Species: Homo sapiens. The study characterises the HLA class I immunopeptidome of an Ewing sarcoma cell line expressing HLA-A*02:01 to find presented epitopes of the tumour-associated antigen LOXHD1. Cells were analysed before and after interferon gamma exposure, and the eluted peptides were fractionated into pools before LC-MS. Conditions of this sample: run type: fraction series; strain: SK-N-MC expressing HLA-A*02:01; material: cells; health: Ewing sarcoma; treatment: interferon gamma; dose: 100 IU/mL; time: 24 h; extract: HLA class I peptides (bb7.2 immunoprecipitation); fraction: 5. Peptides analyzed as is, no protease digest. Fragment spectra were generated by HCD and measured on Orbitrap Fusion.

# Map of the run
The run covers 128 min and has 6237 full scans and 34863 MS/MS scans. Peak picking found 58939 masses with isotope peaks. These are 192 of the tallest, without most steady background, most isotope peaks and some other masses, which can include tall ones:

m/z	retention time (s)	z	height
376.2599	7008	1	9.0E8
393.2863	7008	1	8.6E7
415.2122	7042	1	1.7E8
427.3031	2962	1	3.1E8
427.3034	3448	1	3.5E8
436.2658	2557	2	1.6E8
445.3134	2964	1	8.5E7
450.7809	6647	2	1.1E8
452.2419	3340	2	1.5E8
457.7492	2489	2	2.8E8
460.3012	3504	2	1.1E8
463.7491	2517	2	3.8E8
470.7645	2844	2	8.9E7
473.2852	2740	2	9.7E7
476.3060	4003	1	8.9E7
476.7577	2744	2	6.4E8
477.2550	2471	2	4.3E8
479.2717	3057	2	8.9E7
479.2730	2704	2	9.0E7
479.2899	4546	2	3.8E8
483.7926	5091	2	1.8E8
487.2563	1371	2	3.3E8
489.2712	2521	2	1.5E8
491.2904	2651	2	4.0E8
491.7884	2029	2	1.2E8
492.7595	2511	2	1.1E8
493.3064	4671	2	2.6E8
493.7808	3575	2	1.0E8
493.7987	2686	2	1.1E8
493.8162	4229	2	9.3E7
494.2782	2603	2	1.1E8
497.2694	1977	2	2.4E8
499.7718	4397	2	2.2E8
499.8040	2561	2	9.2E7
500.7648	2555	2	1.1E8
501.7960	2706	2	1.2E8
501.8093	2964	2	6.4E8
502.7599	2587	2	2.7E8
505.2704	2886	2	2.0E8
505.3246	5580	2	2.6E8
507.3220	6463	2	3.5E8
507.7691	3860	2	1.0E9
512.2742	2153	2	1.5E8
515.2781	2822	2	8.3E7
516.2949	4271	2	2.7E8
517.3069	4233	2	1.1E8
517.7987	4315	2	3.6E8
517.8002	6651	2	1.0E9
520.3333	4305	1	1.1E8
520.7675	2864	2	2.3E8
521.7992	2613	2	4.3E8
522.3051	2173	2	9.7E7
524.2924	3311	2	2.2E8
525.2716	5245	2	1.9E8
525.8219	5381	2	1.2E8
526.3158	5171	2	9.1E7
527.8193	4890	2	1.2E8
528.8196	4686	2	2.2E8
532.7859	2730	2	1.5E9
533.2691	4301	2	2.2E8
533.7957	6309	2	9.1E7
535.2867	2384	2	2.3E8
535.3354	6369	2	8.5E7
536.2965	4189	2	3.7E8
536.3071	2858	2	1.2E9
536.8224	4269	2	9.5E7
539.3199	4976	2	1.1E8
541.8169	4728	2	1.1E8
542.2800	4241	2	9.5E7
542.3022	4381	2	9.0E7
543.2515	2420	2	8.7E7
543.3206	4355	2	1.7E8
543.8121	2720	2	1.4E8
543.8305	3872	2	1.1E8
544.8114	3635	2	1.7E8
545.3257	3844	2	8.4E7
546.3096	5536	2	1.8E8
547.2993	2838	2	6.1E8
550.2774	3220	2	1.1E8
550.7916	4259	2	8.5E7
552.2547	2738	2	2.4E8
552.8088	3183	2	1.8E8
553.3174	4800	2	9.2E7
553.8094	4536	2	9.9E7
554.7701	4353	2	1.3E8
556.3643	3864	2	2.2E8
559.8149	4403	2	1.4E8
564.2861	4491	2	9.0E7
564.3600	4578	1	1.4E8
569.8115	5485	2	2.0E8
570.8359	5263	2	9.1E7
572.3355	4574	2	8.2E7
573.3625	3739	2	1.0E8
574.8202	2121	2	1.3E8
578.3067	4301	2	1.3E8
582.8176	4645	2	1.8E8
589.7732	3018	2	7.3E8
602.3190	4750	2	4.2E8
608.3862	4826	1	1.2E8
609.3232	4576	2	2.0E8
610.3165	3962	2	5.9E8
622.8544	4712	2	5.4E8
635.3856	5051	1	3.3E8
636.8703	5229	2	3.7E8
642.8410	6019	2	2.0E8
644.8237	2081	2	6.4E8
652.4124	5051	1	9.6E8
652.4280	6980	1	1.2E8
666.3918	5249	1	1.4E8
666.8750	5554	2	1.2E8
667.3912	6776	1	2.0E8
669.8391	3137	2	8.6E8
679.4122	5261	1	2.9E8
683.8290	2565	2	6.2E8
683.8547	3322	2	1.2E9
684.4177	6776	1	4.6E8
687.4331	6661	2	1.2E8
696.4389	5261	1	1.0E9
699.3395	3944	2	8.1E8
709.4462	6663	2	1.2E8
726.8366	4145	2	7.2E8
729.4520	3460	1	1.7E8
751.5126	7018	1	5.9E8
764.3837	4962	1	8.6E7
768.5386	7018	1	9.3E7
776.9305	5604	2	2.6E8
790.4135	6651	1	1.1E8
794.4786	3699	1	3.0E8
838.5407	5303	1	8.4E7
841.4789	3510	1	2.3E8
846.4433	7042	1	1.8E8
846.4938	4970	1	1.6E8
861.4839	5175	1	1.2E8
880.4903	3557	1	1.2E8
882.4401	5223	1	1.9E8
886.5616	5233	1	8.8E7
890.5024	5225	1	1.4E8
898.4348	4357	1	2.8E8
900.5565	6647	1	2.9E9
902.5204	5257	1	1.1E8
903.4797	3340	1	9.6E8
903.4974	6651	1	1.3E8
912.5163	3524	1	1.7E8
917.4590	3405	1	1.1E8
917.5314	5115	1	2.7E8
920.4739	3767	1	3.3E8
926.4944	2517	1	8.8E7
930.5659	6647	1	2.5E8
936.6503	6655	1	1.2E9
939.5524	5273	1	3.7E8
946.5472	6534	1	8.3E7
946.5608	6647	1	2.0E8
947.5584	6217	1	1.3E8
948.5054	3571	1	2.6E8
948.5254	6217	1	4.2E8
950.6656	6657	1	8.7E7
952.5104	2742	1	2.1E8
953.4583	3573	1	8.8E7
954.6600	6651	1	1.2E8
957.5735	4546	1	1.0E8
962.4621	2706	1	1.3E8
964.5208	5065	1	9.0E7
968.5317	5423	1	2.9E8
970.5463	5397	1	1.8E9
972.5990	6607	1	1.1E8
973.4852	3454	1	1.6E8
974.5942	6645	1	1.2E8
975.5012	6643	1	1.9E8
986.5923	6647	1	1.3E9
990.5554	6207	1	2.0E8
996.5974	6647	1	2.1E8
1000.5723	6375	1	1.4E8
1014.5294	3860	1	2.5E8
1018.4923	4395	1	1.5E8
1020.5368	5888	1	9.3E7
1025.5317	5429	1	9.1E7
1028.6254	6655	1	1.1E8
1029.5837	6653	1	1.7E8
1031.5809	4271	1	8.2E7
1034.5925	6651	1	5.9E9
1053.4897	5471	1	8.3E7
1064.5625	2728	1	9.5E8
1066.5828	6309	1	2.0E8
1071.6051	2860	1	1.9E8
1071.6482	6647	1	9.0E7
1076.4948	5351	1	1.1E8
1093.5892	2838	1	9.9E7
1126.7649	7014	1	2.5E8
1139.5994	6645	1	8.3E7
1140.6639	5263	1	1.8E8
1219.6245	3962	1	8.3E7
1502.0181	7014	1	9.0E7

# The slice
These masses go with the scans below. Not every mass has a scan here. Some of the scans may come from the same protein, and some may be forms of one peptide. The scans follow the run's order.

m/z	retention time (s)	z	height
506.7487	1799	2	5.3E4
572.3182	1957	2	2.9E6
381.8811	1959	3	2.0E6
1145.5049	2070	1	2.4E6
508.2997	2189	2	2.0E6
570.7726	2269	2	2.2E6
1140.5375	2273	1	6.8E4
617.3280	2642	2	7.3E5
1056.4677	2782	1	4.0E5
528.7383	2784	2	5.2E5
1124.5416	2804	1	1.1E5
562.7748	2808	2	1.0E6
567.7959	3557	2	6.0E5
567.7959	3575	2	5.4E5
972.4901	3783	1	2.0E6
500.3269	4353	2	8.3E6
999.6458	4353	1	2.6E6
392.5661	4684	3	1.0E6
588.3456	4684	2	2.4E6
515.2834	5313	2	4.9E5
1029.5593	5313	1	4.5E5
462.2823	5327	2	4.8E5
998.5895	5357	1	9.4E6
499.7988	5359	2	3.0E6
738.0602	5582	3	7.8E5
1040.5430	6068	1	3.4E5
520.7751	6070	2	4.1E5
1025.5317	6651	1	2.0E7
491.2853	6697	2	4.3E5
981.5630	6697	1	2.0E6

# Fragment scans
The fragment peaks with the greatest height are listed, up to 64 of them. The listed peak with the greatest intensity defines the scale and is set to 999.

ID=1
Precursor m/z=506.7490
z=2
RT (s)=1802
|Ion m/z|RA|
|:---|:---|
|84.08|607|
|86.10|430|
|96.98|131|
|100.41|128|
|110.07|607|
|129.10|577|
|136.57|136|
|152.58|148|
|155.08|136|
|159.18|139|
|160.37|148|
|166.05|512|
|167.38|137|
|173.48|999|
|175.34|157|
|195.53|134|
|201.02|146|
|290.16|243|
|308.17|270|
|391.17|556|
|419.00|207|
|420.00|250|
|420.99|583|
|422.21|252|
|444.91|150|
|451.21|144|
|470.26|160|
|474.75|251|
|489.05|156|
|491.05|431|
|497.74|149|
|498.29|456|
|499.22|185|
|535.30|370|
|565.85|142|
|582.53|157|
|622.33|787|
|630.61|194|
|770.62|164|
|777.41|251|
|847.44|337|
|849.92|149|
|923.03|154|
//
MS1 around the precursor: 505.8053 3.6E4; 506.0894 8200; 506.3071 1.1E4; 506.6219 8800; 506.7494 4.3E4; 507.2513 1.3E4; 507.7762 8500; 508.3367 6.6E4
Peptide matches:
* GLHNISPQM[Oxidation] - 0.99
Annotation: L/I immonium at 86.10, H immonium at 110.07, y1 at 166.05, b3-H2O at 290.16, b3 at 308.17, y3 at 391.17, b4 at 422.21, parent-CH4SO^2+ at 474.75, parent-H2O^2+ at 497.74, b5 at 535.30, b6 at 622.33, b8 at 847.44

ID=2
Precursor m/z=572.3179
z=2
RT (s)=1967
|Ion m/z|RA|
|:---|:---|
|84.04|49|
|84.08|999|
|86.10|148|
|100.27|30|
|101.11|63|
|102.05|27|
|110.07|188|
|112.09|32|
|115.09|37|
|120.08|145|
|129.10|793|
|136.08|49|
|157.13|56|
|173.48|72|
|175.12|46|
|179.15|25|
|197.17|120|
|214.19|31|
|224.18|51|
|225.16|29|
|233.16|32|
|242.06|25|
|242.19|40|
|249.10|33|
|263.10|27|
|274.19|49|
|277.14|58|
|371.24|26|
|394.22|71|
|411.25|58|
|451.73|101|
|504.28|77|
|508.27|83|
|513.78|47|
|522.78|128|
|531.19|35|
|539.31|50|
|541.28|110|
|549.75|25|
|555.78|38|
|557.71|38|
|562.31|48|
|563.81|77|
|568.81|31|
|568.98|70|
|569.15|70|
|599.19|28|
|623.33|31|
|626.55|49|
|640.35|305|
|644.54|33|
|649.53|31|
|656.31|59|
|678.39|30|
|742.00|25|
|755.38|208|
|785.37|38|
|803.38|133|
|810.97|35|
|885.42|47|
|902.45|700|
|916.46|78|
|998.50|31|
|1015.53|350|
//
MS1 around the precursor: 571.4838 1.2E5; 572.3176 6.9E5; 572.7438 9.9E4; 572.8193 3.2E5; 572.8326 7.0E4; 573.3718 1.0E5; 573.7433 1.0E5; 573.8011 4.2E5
Peptide matches:
* KLFDTQHRV - 0.99
Annotation: Q-NH3 immonium at 84.04, K-NH3 immonium at 84.08, L/I immonium at 86.10, a1 at 101.11, H immonium at 110.07, R-NH3 immonium at 112.09, F immonium at 120.08, a2 at 214.19, b2-H2O at 224.18, b2-NH3 at 225.16, b2 at 242.19, internal FD at 263.10, y2 at 274.19, b3-H2O at 371.24, y3-NH3 at 394.22, y3 at 411.25, y7^2+ at 451.73, b4 at 504.28, y8^2+ at 508.27, b8^2+ at 513.78, y4 at 539.31, parent-NH3^2+ at 563.81, y5-NH3 at 623.33, y5 at 640.35, y6 at 755.38, y7-NH3 at 885.42, y7 at 902.45, y8-NH3 at 998.50, y8 at 1015.53

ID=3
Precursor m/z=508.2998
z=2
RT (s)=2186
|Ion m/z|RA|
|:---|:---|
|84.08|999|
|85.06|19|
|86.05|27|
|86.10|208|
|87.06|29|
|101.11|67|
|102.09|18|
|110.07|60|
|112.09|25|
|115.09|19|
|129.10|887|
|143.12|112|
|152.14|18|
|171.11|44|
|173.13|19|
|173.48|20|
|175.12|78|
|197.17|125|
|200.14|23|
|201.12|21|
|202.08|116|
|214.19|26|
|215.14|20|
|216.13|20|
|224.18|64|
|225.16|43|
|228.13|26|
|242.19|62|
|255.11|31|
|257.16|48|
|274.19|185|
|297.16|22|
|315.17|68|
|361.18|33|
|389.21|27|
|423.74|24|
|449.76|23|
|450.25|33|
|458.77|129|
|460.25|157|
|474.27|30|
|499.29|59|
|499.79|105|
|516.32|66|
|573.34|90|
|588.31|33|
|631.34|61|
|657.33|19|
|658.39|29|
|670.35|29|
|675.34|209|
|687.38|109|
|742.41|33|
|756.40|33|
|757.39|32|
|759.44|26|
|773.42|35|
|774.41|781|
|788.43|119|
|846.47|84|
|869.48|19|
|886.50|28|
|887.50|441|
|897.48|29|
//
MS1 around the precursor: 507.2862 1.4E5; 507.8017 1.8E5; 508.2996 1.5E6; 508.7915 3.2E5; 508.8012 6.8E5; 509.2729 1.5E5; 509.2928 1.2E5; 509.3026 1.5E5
Peptide matches:
* KLSNIADRV - 0.99
Annotation: K-NH3 immonium at 84.08, L/I immonium at 86.10, N immonium at 87.06, a1 at 101.11, R-NH3 immonium at 112.09, internal LS-CO at 173.13, internal NI-CO at 200.14, internal LS at 201.12, internal SN at 202.08, a2 at 214.19, b2-H2O at 224.18, b2-NH3 at 225.16, internal NI at 228.13, b2 at 242.19, y2-NH3 at 257.16, y2 at 274.19, internal LSN-H2O at 297.16, internal LSN at 315.17, y3 at 389.21, b8^2+ at 449.76, y4 at 460.25, parent-H2O^2+ at 499.29, parent-NH3^2+ at 499.79, y5 at 573.34, y6-NH3 at 670.35, y6 at 687.38, b7 at 742.41, y7-H2O at 756.40, y7-NH3 at 757.39, y7 at 774.41, y8-H2O at 869.48, y8 at 887.50

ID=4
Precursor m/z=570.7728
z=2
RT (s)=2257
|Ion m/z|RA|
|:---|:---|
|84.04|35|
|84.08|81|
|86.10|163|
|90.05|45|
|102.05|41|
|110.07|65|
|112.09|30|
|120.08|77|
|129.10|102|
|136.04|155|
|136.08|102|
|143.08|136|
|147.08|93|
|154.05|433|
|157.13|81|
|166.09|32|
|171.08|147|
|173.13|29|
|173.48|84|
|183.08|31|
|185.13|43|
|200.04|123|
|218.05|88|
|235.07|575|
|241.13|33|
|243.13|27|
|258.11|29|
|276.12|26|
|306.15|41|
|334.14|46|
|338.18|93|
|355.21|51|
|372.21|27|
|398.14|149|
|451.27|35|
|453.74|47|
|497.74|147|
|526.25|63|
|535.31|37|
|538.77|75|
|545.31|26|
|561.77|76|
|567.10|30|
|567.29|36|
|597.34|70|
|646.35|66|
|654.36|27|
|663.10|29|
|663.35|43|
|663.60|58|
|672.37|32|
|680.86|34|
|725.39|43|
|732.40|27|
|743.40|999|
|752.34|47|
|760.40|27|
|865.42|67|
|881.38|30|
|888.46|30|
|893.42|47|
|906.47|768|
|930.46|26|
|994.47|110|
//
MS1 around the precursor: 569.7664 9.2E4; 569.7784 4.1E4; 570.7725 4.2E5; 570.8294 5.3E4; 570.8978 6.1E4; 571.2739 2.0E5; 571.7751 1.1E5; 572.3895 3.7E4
Peptide matches:
* SM[Oxidation]YPTRIEGA - 0.99
Annotation: E-H2O immonium at 84.04, L/I immonium at 86.10, y1 at 90.05, E immonium at 102.05, R-NH3 immonium at 112.09, Y immonium at 136.08, y2 at 147.08, b2-CH4SO at 171.08, b2 at 235.07, internal IE at 243.13, y3-H2O at 258.11, y3 at 276.12, b3-CH4SO at 334.14, internal PTR at 355.21, y7^2+ at 372.21, b3 at 398.14, y8^2+ at 453.74, b8^2+ at 497.74, b9^2+ at 526.25, parent-CH4SO^2+ at 538.77, y5 at 545.31, parent-H2O^2+ at 561.77, internal PTRIE at 597.34, y6 at 646.35, internal PTRIEG at 654.36, y7-H2O at 725.39, y7 at 743.40, b6 at 752.34, b7 at 865.42, y8-H2O at 888.46, y8 at 906.47, b8 at 994.47

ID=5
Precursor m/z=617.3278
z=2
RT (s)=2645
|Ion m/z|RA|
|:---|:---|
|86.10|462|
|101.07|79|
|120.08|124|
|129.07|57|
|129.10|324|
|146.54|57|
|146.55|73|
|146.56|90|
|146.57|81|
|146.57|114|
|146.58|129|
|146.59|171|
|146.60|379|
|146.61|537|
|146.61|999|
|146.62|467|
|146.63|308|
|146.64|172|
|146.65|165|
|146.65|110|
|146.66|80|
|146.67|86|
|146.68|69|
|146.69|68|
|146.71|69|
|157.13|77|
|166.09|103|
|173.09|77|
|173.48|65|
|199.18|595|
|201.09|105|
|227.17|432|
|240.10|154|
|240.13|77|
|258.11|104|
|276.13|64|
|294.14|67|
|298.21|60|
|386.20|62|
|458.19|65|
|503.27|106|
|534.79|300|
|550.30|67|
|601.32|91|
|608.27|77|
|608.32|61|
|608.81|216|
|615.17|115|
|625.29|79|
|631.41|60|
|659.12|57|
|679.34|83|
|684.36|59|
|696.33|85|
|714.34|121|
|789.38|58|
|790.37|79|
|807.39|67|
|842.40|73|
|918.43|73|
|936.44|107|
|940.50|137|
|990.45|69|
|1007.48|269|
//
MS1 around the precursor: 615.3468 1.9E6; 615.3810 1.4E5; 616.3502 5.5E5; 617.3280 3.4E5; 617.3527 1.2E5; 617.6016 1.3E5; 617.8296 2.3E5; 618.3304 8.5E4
Peptide matches:
* LLAEQEKQQF - 0.99
Annotation: L/I immonium at 86.10, Q immonium at 101.07, F immonium at 120.08, y1 at 166.09, a2 at 199.18, b2 at 227.17, y2-H2O at 276.13, y2 at 294.14, b3 at 298.21, internal QEK at 386.20, internal AEQE at 458.19, b9^2+ at 534.79, y4 at 550.30, parent-H2O^2+ at 608.32, parent-NH3^2+ at 608.81, y5 at 679.34, b6 at 684.36, y6-NH3 at 790.37, y6 at 807.39, y7-H2O at 918.43, y7 at 936.44, b8 at 940.50, y8-NH3 at 990.45, y8 at 1007.48

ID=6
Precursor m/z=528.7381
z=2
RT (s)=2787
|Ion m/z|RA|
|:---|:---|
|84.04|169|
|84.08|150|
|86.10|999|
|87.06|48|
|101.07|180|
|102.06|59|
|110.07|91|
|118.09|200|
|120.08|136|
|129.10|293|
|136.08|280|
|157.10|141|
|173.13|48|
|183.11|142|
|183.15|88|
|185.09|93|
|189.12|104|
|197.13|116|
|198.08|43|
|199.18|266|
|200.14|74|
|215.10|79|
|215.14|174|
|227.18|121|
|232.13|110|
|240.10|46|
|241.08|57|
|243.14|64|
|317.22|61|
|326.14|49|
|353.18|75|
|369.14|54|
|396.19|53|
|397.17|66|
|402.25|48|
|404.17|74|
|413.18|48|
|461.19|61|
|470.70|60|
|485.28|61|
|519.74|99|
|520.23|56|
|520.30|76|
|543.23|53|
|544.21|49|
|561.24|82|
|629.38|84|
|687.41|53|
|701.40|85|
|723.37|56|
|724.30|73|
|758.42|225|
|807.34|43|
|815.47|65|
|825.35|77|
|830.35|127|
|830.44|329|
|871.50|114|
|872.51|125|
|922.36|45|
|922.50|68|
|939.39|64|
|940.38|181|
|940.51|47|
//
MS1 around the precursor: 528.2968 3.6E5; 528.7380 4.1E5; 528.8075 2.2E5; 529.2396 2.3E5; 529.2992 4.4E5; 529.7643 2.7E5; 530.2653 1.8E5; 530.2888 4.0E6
Peptide matches:
* QVDAM[Oxidation]YTNV - 0.99
Annotation: Q-NH3 immonium at 84.04, N immonium at 87.06, a1 at 101.07, y1 at 118.09, Y immonium at 136.08, a2 at 200.14, y2-NH3 at 215.10, y2 at 232.13, b3-NH3 at 326.14, b4-H2O at 396.19, b4-NH3 at 397.17, parent-H2O^2+ at 519.74, parent-NH3^2+ at 520.23, b5-H2O at 543.23, b5-NH3 at 544.21, b5 at 561.24, b6 at 724.30, b7-H2O at 807.34, b7 at 825.35, b8-NH3 at 922.36, b8 at 939.39
Probable second peptide in the scan: SPIENIQRV/2 at m/z 528.30, with b2 at 185.09, y3 at 402.25, y5 at 629.38, y6 at 758.42, y7 at 871.50

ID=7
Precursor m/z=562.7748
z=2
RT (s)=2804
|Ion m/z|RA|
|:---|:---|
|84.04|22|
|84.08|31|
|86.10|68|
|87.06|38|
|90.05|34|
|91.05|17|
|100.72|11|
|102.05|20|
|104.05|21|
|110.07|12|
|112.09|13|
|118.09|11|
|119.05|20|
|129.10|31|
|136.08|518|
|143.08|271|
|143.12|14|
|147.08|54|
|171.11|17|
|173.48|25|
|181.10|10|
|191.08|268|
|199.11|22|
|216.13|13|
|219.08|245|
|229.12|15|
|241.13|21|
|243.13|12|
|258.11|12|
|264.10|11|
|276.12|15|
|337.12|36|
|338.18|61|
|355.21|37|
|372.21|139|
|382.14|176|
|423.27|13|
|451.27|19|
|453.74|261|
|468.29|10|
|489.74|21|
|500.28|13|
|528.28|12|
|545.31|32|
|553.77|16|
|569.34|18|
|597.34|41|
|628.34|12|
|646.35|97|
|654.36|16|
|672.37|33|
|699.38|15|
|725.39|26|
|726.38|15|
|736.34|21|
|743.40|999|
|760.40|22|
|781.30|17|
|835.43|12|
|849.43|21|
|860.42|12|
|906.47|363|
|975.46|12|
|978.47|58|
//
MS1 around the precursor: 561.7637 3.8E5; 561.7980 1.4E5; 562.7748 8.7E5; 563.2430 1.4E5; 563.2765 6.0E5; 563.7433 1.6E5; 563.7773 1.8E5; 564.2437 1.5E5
Against scan 4, this peptide measures about 16.00 Da lighter. Shared peaks include scan 4's y2, y3, y5, y6, y7, y7^2+, y8 and y8^2+. Shifted by that mass: scan 4's b2 to 219.08, b3 to 382.14, b6 to 736.34, b7 to 849.43, b8 to 978.47.
Peptide matches:
* SMYPTRIEGA - 0.99
Annotation: E-H2O immonium at 84.04, L/I immonium at 86.10, y1 at 90.05, E immonium at 102.05, M immonium at 104.05, R-NH3 immonium at 112.09, Y immonium at 136.08, y2 at 147.08, internal PT-CO at 171.11, internal PT-H2O at 181.10, a2 at 191.08, internal PT at 199.11, b2 at 219.08, internal IE at 243.13, y3-H2O at 258.11, y3 at 276.12, internal PTR at 355.21, y7^2+ at 372.21, b3 at 382.14, y8^2+ at 453.74, internal PTRI at 468.29, b8^2+ at 489.74, internal TRIE at 500.28, y5-NH3 at 528.28, y5 at 545.31, parent-H2O^2+ at 553.77, internal PTRIE at 597.34, y6-H2O at 628.34, y6 at 646.35, internal PTRIEG at 654.36, y7-H2O at 725.39, y7-NH3 at 726.38, b6 at 736.34, y7 at 743.40, b7 at 849.43, y8 at 906.47, b8 at 978.47

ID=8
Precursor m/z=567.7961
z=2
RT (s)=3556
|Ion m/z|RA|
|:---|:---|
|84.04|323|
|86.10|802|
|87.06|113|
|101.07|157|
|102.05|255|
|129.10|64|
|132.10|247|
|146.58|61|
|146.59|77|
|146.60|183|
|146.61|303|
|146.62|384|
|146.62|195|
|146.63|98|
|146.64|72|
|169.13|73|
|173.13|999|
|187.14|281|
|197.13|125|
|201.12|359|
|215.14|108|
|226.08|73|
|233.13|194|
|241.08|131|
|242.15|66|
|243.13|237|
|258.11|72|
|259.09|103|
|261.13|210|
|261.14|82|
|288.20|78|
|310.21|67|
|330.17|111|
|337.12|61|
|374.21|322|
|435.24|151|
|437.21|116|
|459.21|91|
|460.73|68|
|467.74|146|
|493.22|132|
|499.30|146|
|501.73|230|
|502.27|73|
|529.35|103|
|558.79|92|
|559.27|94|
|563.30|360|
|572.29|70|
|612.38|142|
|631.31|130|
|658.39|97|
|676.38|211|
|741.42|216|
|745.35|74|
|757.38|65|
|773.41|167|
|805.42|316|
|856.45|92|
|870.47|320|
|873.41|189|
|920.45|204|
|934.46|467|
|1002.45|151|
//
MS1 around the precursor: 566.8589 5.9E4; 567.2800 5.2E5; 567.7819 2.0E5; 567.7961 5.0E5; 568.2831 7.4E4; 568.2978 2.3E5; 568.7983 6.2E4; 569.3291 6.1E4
Peptide matches:
* SLEELQM[Oxidation]RL - 0.99
Annotation: E-H2O immonium at 84.04, L/I immonium at 86.10, Q immonium at 101.07, E immonium at 102.05, y1 at 132.10, a2 at 173.13, b2 at 201.12, y2 at 288.20, b3 at 330.17, y3 at 435.24, b4 at 459.21, y7^2+ at 467.74, y4-CH4SO at 499.30, parent-H2O^2+ at 558.79, y4 at 563.30, b5 at 572.29, y5-CH4SO at 612.38, y5 at 676.38, y6-CH4SO at 741.42, y6 at 805.42, y7-CH4SO at 870.47, y7 at 934.46
Probable second peptide in the scan: M[Oxidation]LIQENQEL/2 at m/z 567.28, with b2 at 261.13, y2 at 261.14, b3 at 374.21, b4 at 502.27, b5 at 631.31, b6 at 745.35, b7 at 873.41, b8 at 1002.45

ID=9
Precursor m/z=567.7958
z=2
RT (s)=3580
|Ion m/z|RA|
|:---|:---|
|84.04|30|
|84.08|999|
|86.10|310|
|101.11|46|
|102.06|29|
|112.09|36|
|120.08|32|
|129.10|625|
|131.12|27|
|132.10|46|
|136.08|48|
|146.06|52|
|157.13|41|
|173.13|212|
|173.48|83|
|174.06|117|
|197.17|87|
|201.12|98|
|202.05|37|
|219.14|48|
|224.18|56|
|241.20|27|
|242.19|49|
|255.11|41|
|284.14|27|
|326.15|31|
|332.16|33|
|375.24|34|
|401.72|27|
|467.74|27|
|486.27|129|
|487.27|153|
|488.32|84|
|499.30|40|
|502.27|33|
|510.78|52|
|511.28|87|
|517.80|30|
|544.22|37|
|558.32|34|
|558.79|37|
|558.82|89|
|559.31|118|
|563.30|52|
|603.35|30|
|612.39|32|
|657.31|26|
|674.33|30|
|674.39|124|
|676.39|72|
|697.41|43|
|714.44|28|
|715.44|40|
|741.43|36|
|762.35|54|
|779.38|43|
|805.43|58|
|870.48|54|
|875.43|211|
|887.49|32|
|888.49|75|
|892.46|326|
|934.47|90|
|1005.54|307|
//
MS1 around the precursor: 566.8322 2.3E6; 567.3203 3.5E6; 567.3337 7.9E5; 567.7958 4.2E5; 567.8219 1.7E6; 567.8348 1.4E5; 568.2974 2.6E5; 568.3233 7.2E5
Same precursor as scan 8 and at about the same time. The peaks in common include that scan's b2, y1, y4, y5, y6, y7 and y7^2+.
Peptide matches:
* SLEELQM[Oxidation]RL - 0.99
Annotation: E-H2O immonium at 84.04, L/I immonium at 86.10, E immonium at 102.06, R-NH3 immonium at 112.09, y1 at 132.10, a2 at 173.13, b2 at 201.12, y7^2+ at 467.74, y4-CH4SO at 499.30, y4 at 563.30, y5-CH4SO at 612.39, y5 at 676.39, y6-CH4SO at 741.43, y6 at 805.43, y7-CH4SO at 870.48, y7 at 934.47

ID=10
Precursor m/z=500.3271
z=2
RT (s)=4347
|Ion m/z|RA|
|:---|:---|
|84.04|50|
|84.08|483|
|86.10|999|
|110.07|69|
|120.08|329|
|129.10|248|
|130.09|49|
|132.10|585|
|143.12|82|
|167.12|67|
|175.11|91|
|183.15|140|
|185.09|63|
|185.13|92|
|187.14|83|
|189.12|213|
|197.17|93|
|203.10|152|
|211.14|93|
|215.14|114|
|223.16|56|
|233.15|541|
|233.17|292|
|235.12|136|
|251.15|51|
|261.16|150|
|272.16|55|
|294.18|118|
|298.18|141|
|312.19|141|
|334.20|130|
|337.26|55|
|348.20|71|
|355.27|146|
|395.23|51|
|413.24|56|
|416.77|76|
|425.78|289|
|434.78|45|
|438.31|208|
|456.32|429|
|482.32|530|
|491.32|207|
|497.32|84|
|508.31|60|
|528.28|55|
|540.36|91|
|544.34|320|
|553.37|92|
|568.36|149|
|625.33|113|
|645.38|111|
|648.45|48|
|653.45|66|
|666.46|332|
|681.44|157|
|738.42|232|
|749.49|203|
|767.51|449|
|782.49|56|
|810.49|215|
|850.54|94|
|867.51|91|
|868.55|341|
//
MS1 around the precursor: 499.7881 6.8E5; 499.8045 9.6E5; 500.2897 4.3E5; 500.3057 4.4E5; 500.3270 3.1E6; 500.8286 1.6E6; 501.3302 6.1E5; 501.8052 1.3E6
Peptide matches:
* KLLTPITTL - 0.99
Annotation: K-NH3 immonium at 84.08, L/I immonium at 86.10, y1 at 132.10, internal TT-CO at 175.11, internal PI-CO at 183.15, internal TT-H2O at 185.09, internal TT at 203.10, internal PI at 211.14, y2-H2O at 215.14, y2 at 233.15, internal LTP-H2O at 294.18, internal LTP at 312.19, y3 at 334.20, b3-H2O at 337.26, b3 at 355.27, internal TPIT at 413.24, b8-H2O^2+ at 425.78, b8^2+ at 434.78, b4-H2O at 438.31, b4 at 456.32, parent-H2O^2+ at 491.32, y5 at 544.34, b5 at 553.37, y6 at 645.38, b6-H2O at 648.45, b6 at 666.46, b7-H2O at 749.49, b7 at 767.51, b8-H2O at 850.54, b8 at 868.55
Probable second peptide in the scan: RVLQALEGL/2 at m/z 499.80, with y2 at 189.12, b4 at 497.32, b5 at 568.36, b6 at 681.44, b7 at 810.49, b8 at 867.51

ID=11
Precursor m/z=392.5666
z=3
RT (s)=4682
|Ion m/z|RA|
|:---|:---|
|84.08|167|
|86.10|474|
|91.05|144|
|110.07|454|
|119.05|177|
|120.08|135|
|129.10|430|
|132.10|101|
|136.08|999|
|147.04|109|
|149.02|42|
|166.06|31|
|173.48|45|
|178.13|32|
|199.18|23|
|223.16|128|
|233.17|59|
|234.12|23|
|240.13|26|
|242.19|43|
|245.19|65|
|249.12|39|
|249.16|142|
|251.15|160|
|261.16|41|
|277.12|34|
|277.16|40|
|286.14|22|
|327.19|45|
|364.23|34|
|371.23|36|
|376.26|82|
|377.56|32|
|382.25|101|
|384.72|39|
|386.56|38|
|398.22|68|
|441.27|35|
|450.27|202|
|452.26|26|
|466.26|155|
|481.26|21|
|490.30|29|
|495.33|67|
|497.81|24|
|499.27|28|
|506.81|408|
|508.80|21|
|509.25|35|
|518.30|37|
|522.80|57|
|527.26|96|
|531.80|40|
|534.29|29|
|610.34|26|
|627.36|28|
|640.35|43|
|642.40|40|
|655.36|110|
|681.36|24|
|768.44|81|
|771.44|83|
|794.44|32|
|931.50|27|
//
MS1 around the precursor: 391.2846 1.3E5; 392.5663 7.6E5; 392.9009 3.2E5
Peptide matches:
* YLKEFIHIL - 0.99
Annotation: K-NH3 immonium at 84.08, L/I immonium at 86.10, H immonium at 110.07, F immonium at 120.08, y1 at 132.10, Y immonium at 136.08, internal IH-CO at 223.16, internal FI-CO at 233.17, internal LK at 242.19, y2 at 245.19, internal EF-CO at 249.12, a2 at 249.16, internal IH at 251.15, internal FI at 261.16, internal EF at 277.12, b2 at 277.16, y3-H2O at 364.23, internal LKE at 371.23, y3 at 382.25, parent-H2O^3+ at 386.56, internal FIH at 398.22, y7-H2O^2+ at 441.27, y7^2+ at 450.27, b7^2+ at 466.26, y4 at 495.33, y8-H2O^2+ at 497.81, y8^2+ at 506.81, internal LKEF at 518.30, b8^2+ at 522.80, internal EFIH at 527.26, b4 at 534.29, y5 at 642.40, b5 at 681.36, y6 at 771.44, b6 at 794.44, b7 at 931.50

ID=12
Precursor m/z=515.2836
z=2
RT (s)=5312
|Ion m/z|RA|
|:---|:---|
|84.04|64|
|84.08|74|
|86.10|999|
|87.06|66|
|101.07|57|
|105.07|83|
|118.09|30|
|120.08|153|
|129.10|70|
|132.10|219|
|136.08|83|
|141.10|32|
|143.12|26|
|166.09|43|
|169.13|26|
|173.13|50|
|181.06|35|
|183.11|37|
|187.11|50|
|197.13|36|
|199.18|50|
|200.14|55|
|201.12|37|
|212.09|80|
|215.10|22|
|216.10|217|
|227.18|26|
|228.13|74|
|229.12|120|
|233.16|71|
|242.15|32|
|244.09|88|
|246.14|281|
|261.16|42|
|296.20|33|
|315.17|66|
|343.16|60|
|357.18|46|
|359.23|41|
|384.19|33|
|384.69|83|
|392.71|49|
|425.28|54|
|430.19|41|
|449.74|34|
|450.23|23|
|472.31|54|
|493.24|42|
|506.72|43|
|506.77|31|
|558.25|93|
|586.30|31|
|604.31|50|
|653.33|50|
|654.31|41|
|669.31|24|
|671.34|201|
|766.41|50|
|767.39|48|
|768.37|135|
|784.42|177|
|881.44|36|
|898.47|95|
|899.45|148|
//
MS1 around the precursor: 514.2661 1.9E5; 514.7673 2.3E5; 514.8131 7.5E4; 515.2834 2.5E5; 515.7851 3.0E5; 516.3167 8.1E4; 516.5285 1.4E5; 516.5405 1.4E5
Peptide matches:
* SQVDQLLNI - 0.98
Annotation: Q-NH3 immonium at 84.04, L/I immonium at 86.10, N immonium at 87.06, Q immonium at 101.07, y1 at 132.10, internal VD-CO at 187.11, internal LL-CO at 199.18, internal VD at 215.10, b2 at 216.10, internal LL at 227.18, y2-H2O at 228.13, y2-NH3 at 229.12, internal QL at 242.15, internal DQ at 244.09, y2 at 246.14, b3 at 315.17, internal QVD at 343.16, internal DQL at 357.18, y3 at 359.23, b4 at 430.19, y4 at 472.31, parent-NH3^2+ at 506.77, b5 at 558.25, b6-H2O at 653.33, b6-NH3 at 654.31, b6 at 671.34, b7-H2O at 766.41, b7-NH3 at 767.39, b7 at 784.42, b8-NH3 at 881.44, b8 at 898.47

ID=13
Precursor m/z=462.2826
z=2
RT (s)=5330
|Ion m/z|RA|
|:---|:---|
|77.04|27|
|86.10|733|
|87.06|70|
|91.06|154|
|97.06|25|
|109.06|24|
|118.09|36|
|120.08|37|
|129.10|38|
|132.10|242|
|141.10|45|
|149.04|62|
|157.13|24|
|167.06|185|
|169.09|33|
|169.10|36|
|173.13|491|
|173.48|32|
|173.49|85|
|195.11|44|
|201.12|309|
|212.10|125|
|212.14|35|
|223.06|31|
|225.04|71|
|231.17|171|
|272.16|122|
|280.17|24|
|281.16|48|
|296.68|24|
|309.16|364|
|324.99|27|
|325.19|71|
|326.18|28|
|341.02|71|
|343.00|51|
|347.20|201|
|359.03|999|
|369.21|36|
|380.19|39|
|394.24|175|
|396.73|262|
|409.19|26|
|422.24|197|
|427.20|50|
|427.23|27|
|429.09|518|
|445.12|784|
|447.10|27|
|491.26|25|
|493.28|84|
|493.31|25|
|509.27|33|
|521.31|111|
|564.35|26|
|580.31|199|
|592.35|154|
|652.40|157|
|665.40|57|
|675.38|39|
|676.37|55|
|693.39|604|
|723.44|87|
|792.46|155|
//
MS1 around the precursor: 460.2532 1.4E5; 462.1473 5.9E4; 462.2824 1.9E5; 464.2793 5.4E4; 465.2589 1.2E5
Peptide matches:
* SLAPPNIVL - 0.99
Annotation: L/I immonium at 86.10, N immonium at 87.06, y1 at 132.10, a2 at 173.13, b2 at 201.12, y2 at 231.17, b3 at 272.16, internal PPN at 309.16, internal PNI at 325.19, b4 at 369.21, internal APPN at 380.19, internal PPNI at 422.24, internal PPNIV at 521.31, b6 at 580.31, y6 at 652.40, a7 at 665.40, b7-H2O at 675.38, b7-NH3 at 676.37, b7 at 693.39, y7 at 723.44, b8 at 792.46

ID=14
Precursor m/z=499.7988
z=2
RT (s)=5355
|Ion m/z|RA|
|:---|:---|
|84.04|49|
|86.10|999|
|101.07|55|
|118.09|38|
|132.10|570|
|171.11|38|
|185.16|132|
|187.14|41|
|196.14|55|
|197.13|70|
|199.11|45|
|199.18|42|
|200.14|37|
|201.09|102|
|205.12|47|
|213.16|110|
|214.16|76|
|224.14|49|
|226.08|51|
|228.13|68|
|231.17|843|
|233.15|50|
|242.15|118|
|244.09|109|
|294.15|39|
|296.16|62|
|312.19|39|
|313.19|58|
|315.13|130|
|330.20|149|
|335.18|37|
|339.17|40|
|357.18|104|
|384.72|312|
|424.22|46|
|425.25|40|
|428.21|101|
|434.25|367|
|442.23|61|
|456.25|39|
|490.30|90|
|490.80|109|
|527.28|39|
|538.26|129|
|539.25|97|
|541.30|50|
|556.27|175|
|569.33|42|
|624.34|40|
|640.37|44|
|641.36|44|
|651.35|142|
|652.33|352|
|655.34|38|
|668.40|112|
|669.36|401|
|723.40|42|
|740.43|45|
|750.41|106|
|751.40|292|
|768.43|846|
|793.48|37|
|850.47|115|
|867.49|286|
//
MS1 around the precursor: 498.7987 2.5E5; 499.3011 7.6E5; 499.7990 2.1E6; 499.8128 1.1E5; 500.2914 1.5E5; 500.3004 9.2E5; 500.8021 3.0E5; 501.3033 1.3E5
Peptide matches:
* QLAENLVVI - 0.99
Annotation: E-H2O immonium at 84.04, L/I immonium at 86.10, a1 at 101.07, y1 at 132.10, internal NL-CO at 200.14, internal AE at 201.09, y2-H2O at 213.16, a2 at 214.16, b2-H2O at 224.14, internal EN-H2O at 226.08, internal NL at 228.13, y2 at 231.17, b2 at 242.15, internal EN at 244.09, b3-NH3 at 296.16, b3 at 313.19, internal AEN at 315.13, internal ENL-H2O at 339.17, internal ENL at 357.18, b4-H2O at 424.22, internal LAEN at 428.21, b4 at 442.23, internal ENLV at 456.25, parent-H2O^2+ at 490.80, b5-H2O at 538.26, b5-NH3 at 539.25, b5 at 556.27, a6 at 641.36, b6-H2O at 651.35, b6-NH3 at 652.33, y6-H2O at 668.40, b6 at 669.36, a7 at 740.43, b7-H2O at 750.41, b7-NH3 at 751.40, b7 at 768.43, b8-NH3 at 850.47, b8 at 867.49

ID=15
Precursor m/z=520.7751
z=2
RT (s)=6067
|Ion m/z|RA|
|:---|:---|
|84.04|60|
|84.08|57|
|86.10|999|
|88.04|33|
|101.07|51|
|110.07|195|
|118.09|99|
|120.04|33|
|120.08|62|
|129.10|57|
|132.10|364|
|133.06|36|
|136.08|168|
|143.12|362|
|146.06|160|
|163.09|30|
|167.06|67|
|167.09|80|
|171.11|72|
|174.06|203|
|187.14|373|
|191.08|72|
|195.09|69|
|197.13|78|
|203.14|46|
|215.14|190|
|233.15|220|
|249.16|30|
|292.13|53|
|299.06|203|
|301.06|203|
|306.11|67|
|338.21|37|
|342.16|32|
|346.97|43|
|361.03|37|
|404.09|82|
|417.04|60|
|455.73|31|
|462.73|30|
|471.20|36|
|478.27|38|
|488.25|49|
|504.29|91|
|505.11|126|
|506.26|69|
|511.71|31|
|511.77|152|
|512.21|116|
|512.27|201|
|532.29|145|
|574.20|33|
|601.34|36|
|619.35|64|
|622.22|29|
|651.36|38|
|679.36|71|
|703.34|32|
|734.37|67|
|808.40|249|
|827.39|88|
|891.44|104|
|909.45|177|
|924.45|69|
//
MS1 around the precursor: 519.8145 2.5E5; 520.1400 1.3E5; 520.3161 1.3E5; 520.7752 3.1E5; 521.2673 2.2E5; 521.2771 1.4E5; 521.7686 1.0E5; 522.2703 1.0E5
Peptide matches:
* [Gln->pyro-Glu]-QLLGHFETL - 0.98
Annotation: a1 at 84.04, L/I immonium at 86.10, Q immonium at 101.07, H immonium at 110.07, F immonium at 120.08, y1 at 132.10, internal LG-CO at 143.12, internal GH-CO at 167.09, internal LG at 171.11, internal GH at 195.09, a2 at 197.13, y2-H2O at 215.14, y2 at 233.15, b3 at 338.21, internal GHF at 342.16, internal GHFE at 471.20, a5 at 504.29, parent-H2O^2+ at 511.77, b5 at 532.29, a6 at 651.36, b6 at 679.36, y6 at 703.34, b7 at 808.40, b8-H2O at 891.44, b8 at 909.45

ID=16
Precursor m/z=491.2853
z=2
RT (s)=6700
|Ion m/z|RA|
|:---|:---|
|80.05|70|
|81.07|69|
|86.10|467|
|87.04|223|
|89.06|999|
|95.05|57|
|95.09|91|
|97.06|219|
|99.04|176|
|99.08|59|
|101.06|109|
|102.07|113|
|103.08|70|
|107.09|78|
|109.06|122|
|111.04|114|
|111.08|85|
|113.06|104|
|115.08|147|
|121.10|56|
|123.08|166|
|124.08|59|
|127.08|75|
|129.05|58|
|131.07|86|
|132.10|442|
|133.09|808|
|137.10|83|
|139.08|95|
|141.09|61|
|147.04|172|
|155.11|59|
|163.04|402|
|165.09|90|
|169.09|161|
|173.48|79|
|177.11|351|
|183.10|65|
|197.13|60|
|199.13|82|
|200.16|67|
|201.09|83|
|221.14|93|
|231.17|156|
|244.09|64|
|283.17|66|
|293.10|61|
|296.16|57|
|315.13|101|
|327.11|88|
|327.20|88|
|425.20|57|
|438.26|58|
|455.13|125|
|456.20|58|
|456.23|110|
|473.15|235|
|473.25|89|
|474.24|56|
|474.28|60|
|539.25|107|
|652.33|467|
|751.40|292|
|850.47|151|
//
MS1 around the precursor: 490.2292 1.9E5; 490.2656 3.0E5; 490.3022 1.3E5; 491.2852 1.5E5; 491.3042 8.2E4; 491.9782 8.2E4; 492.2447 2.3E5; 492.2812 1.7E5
Against scan 14, the neutral mass is about 17.03 Da lighter. The peaks in common include scan 14's y1 and y2. Shifted by that mass: that scan's b3 to 296.16, b4 to 425.20, b5 to 539.25, b6 to 652.33, b7 to 751.40.
Peptide matches:
* [Gln->pyro-Glu]-QLAENLVVI - 0.99
Annotation: L/I immonium at 86.10, y1 at 132.10, a2 at 197.13, y2 at 231.17, b3 at 296.16, internal AEN at 315.13, internal NLV at 327.20, b4 at 425.20, b5 at 539.25, b6 at 652.33, b7 at 751.40, b8 at 850.47

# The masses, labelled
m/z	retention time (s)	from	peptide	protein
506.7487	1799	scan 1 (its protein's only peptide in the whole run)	GLHNISPQM[Oxidation]	TLE4 (rests on one peptide)
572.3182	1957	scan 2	KLFDTQHRV	TRMT12
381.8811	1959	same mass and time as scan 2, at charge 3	KLFDTQHRV	TRMT12
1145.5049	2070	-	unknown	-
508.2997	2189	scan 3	KLSNIADRV	TRMT12
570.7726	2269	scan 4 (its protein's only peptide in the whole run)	SM[Oxidation]YPTRIEGA	CXXC1 (rests on one peptide)
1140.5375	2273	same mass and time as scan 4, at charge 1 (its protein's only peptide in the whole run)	SM[Oxidation]YPTRIEGA	CXXC1 (rests on one peptide)
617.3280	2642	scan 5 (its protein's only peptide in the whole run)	LLAEQEKQQF	MAML1 (rests on one peptide)
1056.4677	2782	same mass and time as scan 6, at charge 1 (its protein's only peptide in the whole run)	QVDAM[Oxidation]YTNV	TDRD7 (rests on one peptide)
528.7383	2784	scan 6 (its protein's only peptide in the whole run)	QVDAM[Oxidation]YTNV	TDRD7 (rests on one peptide)
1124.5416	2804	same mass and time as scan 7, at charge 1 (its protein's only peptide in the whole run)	SMYPTRIEGA	CXXC1 (rests on one peptide)
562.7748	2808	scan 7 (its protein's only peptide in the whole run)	SMYPTRIEGA	CXXC1 (rests on one peptide)
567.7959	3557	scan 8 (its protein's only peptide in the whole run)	SLEELQM[Oxidation]RL	STK3 (rests on one peptide)
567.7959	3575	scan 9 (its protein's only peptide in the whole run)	SLEELQM[Oxidation]RL	STK3 (rests on one peptide)
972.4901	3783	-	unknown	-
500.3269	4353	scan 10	KLLTPITTL	COL6A3
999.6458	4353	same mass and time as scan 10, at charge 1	KLLTPITTL	COL6A3
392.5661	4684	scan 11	YLKEFIHIL	ACTR10
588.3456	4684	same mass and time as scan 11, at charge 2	YLKEFIHIL	ACTR10
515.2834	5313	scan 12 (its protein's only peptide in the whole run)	SQVDQLLNI	ZNF106 (rests on one peptide)
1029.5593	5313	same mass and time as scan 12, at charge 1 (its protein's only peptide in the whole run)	SQVDQLLNI	ZNF106 (rests on one peptide)
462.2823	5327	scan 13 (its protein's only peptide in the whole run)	SLAPPNIVL	CENPT (rests on one peptide)
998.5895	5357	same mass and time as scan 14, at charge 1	QLAENLVVI	ACTR10
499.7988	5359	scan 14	QLAENLVVI	ACTR10
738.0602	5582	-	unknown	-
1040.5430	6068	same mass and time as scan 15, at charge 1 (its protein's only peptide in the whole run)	[Gln->pyro-Glu]-QLLGHFETL	KLF11 (rests on one peptide)
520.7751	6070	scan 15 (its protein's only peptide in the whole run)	[Gln->pyro-Glu]-QLLGHFETL	KLF11 (rests on one peptide)
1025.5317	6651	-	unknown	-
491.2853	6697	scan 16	[Gln->pyro-Glu]-QLAENLVVI	ACTR10
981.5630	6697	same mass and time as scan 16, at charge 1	[Gln->pyro-Glu]-QLAENLVVI	ACTR10

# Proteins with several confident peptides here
- Scans 2 and 3: 2 peptides of tRNA wybutosine-synthesizing protein 2 homolog (TRMT12, Q53H54). These scans cover residues 41-49 and 298-306 of its 448 residues.
- Scans 11, 14 and 16: 2 peptides of Actin-related protein 10 (ACTR10, Q9NZ32). These scans cover residues 67-75 and 298-306 of its 417 residues.